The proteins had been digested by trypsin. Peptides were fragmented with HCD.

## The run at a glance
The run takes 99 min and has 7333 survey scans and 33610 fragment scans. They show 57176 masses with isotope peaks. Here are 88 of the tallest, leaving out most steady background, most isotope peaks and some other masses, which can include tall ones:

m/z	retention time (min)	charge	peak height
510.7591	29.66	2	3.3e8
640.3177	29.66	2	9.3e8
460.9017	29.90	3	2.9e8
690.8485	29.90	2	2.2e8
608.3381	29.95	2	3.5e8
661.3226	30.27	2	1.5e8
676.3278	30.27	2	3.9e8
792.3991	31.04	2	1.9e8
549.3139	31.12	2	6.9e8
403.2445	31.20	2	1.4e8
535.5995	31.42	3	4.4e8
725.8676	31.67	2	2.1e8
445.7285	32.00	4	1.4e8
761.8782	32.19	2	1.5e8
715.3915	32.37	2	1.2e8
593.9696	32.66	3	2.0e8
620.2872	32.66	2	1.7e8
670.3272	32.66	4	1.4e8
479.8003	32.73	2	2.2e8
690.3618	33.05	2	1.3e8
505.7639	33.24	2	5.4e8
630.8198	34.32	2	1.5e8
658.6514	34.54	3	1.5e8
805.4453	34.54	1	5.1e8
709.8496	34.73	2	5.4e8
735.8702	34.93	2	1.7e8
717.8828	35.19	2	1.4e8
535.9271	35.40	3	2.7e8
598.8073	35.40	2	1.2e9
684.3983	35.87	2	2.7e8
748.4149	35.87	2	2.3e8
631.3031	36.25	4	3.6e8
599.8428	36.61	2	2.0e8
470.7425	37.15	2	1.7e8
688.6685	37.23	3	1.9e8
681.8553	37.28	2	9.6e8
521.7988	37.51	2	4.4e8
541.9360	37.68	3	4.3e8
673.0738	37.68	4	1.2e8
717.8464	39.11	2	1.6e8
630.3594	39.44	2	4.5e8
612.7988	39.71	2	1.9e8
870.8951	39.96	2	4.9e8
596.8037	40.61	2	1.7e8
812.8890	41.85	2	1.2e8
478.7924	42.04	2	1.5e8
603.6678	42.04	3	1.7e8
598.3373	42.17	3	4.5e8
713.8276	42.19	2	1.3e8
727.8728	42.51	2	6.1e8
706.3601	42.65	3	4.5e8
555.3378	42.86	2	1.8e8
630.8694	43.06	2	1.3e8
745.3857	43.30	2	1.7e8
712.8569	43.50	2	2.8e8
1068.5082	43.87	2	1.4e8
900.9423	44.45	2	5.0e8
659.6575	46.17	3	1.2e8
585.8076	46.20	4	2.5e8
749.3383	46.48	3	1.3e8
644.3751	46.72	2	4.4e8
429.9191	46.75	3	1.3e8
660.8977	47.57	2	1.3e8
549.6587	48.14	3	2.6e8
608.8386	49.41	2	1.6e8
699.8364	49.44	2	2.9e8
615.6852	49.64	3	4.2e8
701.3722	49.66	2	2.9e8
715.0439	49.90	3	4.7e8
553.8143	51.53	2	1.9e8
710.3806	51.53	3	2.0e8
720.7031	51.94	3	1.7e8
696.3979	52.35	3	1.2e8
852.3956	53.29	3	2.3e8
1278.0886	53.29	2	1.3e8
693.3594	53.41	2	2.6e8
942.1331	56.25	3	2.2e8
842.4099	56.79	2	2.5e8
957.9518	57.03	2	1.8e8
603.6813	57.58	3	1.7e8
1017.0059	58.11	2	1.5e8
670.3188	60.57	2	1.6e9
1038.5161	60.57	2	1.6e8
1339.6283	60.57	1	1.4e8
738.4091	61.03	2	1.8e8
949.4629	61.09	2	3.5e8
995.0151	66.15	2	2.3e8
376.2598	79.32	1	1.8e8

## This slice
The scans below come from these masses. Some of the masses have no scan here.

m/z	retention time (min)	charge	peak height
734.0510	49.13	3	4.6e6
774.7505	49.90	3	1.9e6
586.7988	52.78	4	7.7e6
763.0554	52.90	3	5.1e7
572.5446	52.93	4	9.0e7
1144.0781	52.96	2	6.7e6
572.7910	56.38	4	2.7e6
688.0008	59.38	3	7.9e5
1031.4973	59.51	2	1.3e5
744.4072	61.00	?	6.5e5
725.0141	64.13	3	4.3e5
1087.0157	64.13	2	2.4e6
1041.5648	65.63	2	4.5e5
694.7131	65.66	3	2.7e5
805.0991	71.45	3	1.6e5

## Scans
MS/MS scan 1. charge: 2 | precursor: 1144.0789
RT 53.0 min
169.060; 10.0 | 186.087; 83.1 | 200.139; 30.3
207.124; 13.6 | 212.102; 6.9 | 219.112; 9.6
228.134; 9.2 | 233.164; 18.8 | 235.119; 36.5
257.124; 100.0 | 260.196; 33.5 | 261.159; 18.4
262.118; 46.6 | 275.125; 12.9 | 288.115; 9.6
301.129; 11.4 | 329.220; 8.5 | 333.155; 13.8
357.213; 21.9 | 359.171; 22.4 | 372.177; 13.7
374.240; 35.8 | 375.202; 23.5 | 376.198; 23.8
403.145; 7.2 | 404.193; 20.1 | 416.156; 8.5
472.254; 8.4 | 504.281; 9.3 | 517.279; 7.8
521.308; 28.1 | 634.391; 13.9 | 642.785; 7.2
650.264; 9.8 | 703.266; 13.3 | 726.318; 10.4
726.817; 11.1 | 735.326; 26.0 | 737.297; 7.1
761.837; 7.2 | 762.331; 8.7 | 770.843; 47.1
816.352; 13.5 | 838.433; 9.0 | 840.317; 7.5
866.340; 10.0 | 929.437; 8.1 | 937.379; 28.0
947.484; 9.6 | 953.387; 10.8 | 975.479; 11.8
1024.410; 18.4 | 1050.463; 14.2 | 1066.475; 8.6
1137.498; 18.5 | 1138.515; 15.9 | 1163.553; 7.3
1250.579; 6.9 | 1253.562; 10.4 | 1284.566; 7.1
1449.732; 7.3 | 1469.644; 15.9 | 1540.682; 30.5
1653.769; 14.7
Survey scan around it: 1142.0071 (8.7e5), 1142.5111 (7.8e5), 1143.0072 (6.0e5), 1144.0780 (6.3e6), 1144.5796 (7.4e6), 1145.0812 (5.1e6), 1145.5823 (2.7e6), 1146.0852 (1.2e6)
Assignment: ANAFLSPHHYDSEAILFNIK - 0.99
Ion assignments:
- 169.06: b2-NH3
- 186.09: b2
- 200.14: int. NI-CO
- 207.12: int. PH-CO
- 219.11: int. AF
- 228.13: int. NI
- 233.16: int. FL-CO
- 235.12: int. PH
- 257.12: b3
- 260.20: y2
- 261.16: int. FL
- 262.12: int. FN
- 275.13: int. HH
- 301.13: int. HY
- 333.16: int. NAF
- 357.21: y3-NH3
- 372.18: int. PHH
- 374.24: y3
- 375.20: int. LFN
- 376.20: a4
- 403.15: int. DSEA
- 404.19: b4
- 416.16: int. HYD
- 504.28: y4-NH3
- 517.28: b5
- 521.31: y4
- 634.39: y5
- 650.26: int. PHHYD
- 726.32: b13-H2O^2
- 726.82: b13-NH3^2
- 735.33: b13^2
- 737.30: int. PHHYDS
- 761.84: b14-H2O^2
- 762.33: b14-NH3^2
- 770.84: b14^2
- 947.48: a9
- 975.48: b9
- 1253.56: b11
- 1449.73: y12
- 1469.64: b13
- 1540.68: b14
- 1653.77: b15

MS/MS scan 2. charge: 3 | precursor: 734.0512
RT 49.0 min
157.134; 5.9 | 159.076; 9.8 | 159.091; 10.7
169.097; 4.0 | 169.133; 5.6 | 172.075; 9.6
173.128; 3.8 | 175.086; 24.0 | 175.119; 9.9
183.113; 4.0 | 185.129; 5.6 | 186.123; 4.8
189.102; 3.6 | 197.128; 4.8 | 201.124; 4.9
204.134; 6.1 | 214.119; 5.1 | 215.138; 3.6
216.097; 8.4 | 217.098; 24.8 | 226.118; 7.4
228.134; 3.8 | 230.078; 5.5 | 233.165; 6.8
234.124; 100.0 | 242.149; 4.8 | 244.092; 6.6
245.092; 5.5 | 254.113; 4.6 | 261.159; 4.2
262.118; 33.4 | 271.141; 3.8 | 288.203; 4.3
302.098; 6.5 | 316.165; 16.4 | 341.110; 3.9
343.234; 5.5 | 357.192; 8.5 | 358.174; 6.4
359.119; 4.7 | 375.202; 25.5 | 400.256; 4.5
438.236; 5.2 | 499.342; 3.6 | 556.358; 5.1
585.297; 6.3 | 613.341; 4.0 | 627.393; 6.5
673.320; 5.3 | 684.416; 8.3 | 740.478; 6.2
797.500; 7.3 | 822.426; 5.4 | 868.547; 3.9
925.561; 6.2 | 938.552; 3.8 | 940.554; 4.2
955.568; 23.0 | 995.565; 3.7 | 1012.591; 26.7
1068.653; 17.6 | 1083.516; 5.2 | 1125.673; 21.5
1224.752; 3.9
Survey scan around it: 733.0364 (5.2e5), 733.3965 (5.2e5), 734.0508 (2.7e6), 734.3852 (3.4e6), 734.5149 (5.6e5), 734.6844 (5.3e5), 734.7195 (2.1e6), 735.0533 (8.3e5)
Assignment: not identified

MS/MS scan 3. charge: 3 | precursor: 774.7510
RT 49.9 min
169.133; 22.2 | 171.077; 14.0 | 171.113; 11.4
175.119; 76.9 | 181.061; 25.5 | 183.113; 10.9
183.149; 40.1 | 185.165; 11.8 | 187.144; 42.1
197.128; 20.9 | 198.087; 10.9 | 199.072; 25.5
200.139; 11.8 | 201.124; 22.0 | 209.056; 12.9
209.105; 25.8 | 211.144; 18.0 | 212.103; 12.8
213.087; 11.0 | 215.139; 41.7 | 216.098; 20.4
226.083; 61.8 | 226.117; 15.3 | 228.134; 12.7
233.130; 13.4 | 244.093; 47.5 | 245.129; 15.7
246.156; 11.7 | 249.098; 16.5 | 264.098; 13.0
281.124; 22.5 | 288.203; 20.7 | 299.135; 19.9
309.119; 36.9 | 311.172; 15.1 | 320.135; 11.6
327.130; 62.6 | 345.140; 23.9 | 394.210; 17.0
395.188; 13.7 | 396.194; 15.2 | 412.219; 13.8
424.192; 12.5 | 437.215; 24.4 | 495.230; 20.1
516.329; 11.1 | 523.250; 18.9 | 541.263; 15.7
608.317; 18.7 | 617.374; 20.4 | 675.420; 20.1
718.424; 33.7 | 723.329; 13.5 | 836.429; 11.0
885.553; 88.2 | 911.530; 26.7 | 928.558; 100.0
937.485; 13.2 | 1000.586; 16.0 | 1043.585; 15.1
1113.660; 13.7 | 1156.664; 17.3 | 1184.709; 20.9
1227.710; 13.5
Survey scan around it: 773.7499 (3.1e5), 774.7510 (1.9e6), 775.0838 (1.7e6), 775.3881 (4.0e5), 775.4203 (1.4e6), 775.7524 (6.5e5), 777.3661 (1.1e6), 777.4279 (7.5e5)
Assignment: ENTLTLGTQHALDPLTTVK[Carbamyl]AR - 0.90
Ion assignments:
- 175.12: y1
- 216.10: a2
- 226.08: b2-H2O
- 244.09: b2
- 246.16: y2
- 327.13: b3-H2O
- 345.14: b3
- 424.19: int. GTQH
- 437.22: int. HALD
- 516.33: y4
- 541.26: b5-H2O
- 617.37: y5
- 718.42: y6
- 911.53: y8-NH3
- 928.56: y8
- 1043.59: y9
- 1156.66: y10
- 1227.71: y11

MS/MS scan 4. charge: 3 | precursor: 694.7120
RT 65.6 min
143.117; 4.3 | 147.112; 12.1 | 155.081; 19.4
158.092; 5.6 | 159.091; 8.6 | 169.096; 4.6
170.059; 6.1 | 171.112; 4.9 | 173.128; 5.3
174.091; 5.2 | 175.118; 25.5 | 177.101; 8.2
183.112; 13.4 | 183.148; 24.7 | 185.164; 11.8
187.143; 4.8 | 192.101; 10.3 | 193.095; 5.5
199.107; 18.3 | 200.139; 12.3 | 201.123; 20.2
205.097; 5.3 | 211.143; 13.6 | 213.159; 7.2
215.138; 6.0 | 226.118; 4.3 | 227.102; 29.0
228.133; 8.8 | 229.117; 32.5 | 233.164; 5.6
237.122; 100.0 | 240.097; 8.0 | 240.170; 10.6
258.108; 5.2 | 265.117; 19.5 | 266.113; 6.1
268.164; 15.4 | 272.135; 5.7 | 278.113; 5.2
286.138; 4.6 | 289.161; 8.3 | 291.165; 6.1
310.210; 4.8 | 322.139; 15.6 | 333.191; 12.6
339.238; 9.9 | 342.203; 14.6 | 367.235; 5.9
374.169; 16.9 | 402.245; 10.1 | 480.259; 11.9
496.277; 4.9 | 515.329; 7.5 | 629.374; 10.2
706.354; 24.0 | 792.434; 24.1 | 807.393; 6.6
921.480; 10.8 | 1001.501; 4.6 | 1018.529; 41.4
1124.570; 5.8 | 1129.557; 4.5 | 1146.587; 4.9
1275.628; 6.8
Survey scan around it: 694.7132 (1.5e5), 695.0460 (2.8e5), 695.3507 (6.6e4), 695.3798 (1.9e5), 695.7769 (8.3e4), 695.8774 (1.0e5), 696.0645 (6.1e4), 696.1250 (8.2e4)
Assignment: LDLVGPIVEQPEYNLLNR - 0.99
Ion assignments:
- 158.09: y1-NH3
- 175.12: y1
- 201.12: a2
- 229.12: b2
- 268.16: int. GPI
- 272.14: y2-NH3
- 289.16: y2
- 310.21: int. PIV
- 342.20: b3
- 367.24: int. LVGP
- 402.25: y3
- 515.33: y4
- 629.37: y5
- 792.43: y6
- 921.48: y7
- 1001.50: y8-NH3
- 1018.53: y8
- 1129.56: y9-NH3
- 1146.59: y9
- 1275.63: y10
Further peaks fit a co-eluting peptide: TYGFLTPEFWK, 2+, precursor 694.85. Ions: y1 147.11, b2 265.12, b3 322.14, y2 333.19, y3 480.26, y5 706.35, y9 1124.57

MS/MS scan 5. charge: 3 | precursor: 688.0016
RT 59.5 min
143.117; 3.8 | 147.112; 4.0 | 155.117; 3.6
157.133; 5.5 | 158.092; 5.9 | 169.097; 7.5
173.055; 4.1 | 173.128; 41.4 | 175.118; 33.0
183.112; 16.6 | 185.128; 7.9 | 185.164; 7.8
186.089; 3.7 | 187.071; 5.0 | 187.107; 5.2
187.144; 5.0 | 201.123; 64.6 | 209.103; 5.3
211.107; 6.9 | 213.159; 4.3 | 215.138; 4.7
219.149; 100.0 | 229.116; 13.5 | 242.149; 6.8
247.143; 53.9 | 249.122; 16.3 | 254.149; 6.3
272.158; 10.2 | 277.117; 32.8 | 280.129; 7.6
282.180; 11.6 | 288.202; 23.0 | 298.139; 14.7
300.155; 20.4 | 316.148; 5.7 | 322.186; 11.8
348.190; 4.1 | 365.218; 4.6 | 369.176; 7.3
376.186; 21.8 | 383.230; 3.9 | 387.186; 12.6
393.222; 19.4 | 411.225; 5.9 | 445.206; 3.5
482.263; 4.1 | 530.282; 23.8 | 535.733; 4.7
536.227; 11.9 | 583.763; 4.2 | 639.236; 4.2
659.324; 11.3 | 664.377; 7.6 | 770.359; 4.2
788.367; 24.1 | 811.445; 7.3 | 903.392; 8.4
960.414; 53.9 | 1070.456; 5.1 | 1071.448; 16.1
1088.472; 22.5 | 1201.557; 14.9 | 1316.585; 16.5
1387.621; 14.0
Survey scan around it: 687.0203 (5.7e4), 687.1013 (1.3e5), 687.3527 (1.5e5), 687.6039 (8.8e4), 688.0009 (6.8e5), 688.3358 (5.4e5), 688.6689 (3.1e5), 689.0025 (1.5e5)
Assignment: VFEVSLADLQGDEEHAFR - 0.99
Ion assignments:
- 157.13: int. LA-CO
- 158.09: y1-NH3
- 169.10: int. VS-H2O
- 173.06: int. GD
- 173.13: int. SL-CO
- 175.12: y1
- 183.11: int. SL-H2O
- 185.13: int. LA
- 187.07: int. AD
- 187.11: int. VS
- 201.12: int. SL
- 209.10: int. HA
- 211.11: int. EV-H2O
- 219.15: a2
- 229.12: int. EV
- 242.15: int. LQ
- 247.14: b2
- 249.12: int. FE-CO
- 254.15: int. SLA-H2O
- 272.16: int. SLA
- 277.12: int. FE
- 298.14: int. EVS-H2O
- 300.16: int. LAD
- 316.15: int. EVS
- 322.19: y2
- 348.19: a3
- 376.19: b3
- 387.19: int. SLAD
- 393.22: y3
- 530.28: y4
- 535.73: y9-H2O^2
- 536.23: y9-NH3^2
- 659.32: y5
- 770.36: y6-H2O
- 788.37: y6
- 903.39: y7
- 960.41: y8
- 1070.46: y9-H2O
- 1071.45: y9-NH3
- 1088.47: y9
- 1201.56: y10
- 1316.59: y11
- 1387.62: y12

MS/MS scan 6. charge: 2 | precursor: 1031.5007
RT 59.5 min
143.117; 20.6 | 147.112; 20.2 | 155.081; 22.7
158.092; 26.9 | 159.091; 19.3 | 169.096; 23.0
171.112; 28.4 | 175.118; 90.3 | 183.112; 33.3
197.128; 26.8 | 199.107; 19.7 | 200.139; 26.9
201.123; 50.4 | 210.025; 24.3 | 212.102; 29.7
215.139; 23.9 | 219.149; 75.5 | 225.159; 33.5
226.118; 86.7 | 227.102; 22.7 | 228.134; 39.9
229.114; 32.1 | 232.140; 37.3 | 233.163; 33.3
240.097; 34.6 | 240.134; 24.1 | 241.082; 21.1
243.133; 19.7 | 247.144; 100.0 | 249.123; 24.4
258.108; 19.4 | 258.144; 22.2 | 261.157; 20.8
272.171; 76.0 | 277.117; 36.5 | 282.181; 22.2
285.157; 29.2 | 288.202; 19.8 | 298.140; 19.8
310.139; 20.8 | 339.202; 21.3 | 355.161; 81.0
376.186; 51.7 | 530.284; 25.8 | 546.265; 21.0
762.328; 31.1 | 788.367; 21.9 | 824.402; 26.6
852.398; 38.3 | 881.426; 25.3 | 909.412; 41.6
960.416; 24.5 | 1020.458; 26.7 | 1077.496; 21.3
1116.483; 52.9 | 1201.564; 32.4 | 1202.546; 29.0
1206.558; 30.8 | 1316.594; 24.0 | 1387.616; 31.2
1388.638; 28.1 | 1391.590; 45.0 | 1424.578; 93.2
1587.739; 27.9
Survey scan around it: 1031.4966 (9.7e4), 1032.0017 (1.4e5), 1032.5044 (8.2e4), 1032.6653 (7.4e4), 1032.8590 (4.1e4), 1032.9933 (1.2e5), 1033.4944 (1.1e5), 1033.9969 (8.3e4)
Same neutral mass as scan 5, at another charge and at about the same time. The peaks in common include that scan's b3, y1, y4, y6, y8, y10, y11 and y12.
Assignment: VFEVSLADLQGDEEHAFR - 0.99
Ion assignments:
- 158.09: y1-NH3
- 175.12: y1
- 219.15: a2
- 247.14: b2
- 376.19: b3
- 530.28: y4
- 788.37: y6
- 960.42: y8
- 1201.56: y10
- 1316.59: y11
- 1387.62: y12
- 1587.74: y14

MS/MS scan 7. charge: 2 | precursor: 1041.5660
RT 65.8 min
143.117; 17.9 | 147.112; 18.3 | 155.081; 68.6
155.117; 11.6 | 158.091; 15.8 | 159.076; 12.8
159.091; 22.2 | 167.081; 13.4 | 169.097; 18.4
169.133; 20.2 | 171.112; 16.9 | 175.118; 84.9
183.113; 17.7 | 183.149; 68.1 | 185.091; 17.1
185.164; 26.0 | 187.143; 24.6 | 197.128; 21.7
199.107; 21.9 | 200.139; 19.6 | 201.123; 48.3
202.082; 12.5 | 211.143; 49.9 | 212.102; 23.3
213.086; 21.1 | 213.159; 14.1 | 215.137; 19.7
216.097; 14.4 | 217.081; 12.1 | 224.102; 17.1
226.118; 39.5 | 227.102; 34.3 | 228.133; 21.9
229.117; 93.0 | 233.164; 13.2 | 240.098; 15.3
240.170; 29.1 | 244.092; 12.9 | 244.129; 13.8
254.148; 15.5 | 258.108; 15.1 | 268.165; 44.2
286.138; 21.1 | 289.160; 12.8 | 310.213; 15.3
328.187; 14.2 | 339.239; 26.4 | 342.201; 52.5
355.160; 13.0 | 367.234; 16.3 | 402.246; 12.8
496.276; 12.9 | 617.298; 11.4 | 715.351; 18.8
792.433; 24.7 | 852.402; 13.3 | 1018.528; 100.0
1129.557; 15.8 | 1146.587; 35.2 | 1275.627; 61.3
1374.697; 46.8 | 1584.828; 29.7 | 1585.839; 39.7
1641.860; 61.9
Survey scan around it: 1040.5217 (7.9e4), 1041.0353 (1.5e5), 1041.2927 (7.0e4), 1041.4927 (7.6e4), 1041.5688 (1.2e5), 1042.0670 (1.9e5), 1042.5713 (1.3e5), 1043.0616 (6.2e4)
Same neutral mass as scan 4, at another charge and at about the same time. Recurring here: scan 4's b3, y1, y2, y3, y6, y8, y9 and y10.
Assignment: LDLVGPIVEQPEYNLLNR - 0.99
Ion assignments:
- 158.09: y1-NH3
- 175.12: y1
- 201.12: a2
- 229.12: b2
- 254.15: int. VGP
- 268.17: int. GPI
- 289.16: y2
- 310.21: int. PIV
- 328.19: int. DLV
- 342.20: b3
- 355.16: int. EQP
- 367.23: int. LVGP
- 402.25: y3
- 792.43: y6
- 1018.53: y8
- 1129.56: y9-NH3
- 1146.59: y9
- 1275.63: y10
- 1374.70: y11
- 1584.83: y13
- 1585.84: y13 iso1
- 1641.86: y14

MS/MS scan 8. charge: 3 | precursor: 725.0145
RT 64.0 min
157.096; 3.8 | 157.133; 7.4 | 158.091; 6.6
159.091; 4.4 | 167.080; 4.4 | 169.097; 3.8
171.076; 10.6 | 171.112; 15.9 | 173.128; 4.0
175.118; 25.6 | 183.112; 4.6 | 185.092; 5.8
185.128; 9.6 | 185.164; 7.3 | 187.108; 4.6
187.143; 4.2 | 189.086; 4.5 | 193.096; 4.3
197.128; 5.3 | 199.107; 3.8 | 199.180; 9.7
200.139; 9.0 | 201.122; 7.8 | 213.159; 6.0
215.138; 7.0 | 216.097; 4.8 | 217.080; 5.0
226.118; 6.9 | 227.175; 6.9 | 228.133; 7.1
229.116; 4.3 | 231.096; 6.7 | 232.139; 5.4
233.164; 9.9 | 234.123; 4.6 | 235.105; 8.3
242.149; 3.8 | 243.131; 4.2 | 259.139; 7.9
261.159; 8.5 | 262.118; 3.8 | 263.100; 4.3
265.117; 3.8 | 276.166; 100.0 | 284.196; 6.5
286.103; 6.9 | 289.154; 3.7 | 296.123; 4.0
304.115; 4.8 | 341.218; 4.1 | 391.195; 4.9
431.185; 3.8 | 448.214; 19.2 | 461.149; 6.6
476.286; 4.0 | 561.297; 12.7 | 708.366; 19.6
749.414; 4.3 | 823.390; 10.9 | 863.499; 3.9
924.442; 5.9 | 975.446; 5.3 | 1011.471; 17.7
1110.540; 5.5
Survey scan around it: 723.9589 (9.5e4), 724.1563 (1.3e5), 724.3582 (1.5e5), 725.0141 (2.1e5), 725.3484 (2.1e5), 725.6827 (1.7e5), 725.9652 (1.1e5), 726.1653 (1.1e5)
Assignment: GILGYTEDDVVSTDFIGDTR - 0.99
Ion assignments:
- 158.09: y1-NH3
- 169.10: int. VS-H2O
- 171.08: int. ST-H2O
- 171.11: b2
- 175.12: y1
- 187.11: int. VS
- 189.09: int. ST
- 199.18: int. IL-CO
- 216.10: y4-NH3^2
- 217.08: int. TD
- 227.18: int. IL
- 231.10: int. TE
- 233.16: int. FI-CO
- 235.11: int. DF-CO
- 259.14: y2-NH3
- 261.16: int. FI
- 263.10: int. DF
- 265.12: int. YT
- 276.17: y2
- 284.20: b3
- 286.10: int. STD-H2O
- 304.12: int. STD
- 341.22: b4
- 391.20: y3
- 431.19: y4-NH3
- 448.21: y4
- 461.15: int. TEDD
- 561.30: y5
- 708.37: y6
- 823.39: y7
- 924.44: y8
- 1011.47: y9
- 1110.54: y10

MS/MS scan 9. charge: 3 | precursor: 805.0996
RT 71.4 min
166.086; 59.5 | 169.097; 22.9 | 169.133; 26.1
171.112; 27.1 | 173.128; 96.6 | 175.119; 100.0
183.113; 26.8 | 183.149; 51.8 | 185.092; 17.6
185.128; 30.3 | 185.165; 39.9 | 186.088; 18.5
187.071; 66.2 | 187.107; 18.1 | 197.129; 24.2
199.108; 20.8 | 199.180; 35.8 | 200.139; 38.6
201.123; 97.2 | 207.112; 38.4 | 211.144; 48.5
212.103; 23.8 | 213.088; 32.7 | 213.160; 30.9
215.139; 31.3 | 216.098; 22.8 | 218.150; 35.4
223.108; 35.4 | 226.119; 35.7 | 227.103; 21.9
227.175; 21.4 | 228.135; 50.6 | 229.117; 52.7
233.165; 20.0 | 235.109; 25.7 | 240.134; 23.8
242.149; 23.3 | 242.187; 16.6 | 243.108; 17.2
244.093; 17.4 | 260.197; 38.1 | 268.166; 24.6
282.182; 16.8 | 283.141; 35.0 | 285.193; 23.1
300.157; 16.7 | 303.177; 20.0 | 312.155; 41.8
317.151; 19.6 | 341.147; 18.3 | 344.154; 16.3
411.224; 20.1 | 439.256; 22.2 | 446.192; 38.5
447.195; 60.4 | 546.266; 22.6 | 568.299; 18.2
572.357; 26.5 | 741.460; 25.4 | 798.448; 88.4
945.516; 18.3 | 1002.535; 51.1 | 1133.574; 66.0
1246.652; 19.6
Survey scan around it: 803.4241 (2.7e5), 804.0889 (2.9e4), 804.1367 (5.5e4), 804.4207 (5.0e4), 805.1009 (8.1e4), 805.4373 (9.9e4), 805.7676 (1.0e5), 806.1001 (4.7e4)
Assignment: GASGQALQNLNLIMGFPENLGLR - 0.90
Ion assignments:
- 175.12: y1
- 216.10: b3
- 572.36: y5
- 798.45: y7
- 945.52: y8
- 1002.54: y9
- 1133.57: y10
- 1246.65: y11

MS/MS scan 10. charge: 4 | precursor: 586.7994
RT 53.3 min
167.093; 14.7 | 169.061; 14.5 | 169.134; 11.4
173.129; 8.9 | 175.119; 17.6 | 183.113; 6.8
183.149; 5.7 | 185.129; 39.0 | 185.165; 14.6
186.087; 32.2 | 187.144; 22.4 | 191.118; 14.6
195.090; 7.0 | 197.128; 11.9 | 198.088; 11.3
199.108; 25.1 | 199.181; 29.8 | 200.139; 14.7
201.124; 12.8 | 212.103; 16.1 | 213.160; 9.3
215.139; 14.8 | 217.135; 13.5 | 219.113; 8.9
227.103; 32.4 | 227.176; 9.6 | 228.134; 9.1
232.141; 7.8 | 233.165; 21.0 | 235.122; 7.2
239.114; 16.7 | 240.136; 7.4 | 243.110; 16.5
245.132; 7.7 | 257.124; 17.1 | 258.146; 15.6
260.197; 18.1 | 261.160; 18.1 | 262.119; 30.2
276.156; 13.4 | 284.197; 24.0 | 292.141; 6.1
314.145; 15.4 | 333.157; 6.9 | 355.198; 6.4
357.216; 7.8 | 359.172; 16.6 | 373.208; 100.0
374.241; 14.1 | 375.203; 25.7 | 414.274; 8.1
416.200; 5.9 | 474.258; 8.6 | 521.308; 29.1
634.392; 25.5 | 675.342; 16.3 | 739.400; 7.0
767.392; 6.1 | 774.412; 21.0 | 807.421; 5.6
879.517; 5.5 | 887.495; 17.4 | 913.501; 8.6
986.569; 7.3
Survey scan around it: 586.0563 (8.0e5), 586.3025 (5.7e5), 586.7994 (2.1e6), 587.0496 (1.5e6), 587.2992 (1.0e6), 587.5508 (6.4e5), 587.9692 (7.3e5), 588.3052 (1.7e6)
Assignment: ANAFLSPHHYDSE[Carbamidomethyl]AILFNIK - 0.15 / ANAFLSPH[Carbamidomethyl]HYDSEAILFNIK - 0.10 / ANAFLSPHH[Carbamidomethyl]YDSEAILFNIK - 0.10
Positional isomers that this scan does not fully resolve.
Ion assignments (top candidate):
- 169.06: b2-NH3
- 186.09: b2
- 239.11: b3-H2O
- 257.12: b3
- 260.20: y2
- 261.16: y4^2
- 357.22: y3-NH3
- 374.24: y3
- 521.31: y4
- 634.39: y5
- 986.57: y8-H2O

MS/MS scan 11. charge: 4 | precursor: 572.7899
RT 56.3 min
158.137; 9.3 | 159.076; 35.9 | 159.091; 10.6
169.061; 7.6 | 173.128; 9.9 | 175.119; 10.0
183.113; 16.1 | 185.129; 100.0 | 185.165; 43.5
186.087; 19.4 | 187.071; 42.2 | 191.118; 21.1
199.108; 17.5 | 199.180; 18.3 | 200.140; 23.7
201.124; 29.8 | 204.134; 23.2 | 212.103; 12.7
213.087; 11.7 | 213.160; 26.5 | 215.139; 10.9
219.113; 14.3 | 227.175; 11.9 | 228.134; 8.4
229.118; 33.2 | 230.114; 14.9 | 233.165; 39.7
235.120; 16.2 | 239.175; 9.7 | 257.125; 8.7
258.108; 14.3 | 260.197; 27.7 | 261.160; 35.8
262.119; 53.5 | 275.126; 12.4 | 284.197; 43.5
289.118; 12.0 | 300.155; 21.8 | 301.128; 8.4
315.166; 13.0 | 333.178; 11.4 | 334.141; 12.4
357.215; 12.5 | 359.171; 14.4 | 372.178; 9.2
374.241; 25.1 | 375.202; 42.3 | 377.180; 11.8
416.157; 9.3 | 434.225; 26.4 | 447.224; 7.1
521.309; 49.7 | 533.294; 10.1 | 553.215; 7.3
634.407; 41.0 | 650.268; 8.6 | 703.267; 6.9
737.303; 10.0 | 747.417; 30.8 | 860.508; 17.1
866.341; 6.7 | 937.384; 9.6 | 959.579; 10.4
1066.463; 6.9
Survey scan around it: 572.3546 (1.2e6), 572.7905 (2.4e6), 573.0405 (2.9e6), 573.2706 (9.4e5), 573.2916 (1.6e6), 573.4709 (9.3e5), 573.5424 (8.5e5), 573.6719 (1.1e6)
Relative to scan 1, the neutral mass is about 0.99 Da heavier. Recurring here: scan 1's y2, y3 and y4. Moved by the same mass: that scan's b2 to 187.07, b3 to 258.11.
Assignment: AN[Deamidated]AFLSPHHYDSEAILFNIK - 0.60
Ion assignments:
- 159.08: a2
- 169.06: b2-H2O
- 187.07: b2
- 230.11: a3
- 258.11: b3
- 260.20: y2
- 261.16: y4^2
- 334.14: int. N[Deamidated]AF
- 357.22: y3-NH3
- 372.18: int. PHH
- 374.24: y3
- 375.20: int. LFN
- 416.16: int. HYD
- 447.22: int. N[Deamidated]AFL
- 521.31: y4
- 553.22: int. HHYD
- 650.27: int. PHHYD
- 737.30: int. PHHYDS

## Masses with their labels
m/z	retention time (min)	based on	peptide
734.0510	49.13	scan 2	no label
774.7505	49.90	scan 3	ENTLTLGTQHALDPLTTVK[Carbamyl]AR
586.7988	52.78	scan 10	ANAFLSPHHYDSE[Carbamidomethyl]AILFNIK (only a guess)
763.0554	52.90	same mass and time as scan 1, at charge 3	ANAFLSPHHYDSEAILFNIK
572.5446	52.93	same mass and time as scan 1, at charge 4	ANAFLSPHHYDSEAILFNIK
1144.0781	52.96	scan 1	ANAFLSPHHYDSEAILFNIK
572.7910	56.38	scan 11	AN[Deamidated]AFLSPHHYDSEAILFNIK (uncertain)
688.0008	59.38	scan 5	VFEVSLADLQGDEEHAFR
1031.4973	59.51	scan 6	VFEVSLADLQGDEEHAFR
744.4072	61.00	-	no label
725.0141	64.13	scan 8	GILGYTEDDVVSTDFIGDTR
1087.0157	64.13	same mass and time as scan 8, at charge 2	GILGYTEDDVVSTDFIGDTR
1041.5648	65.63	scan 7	LDLVGPIVEQPEYNLLNR
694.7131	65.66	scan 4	LDLVGPIVEQPEYNLLNR
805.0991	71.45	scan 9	GASGQALQNLNLIMGFPENLGLR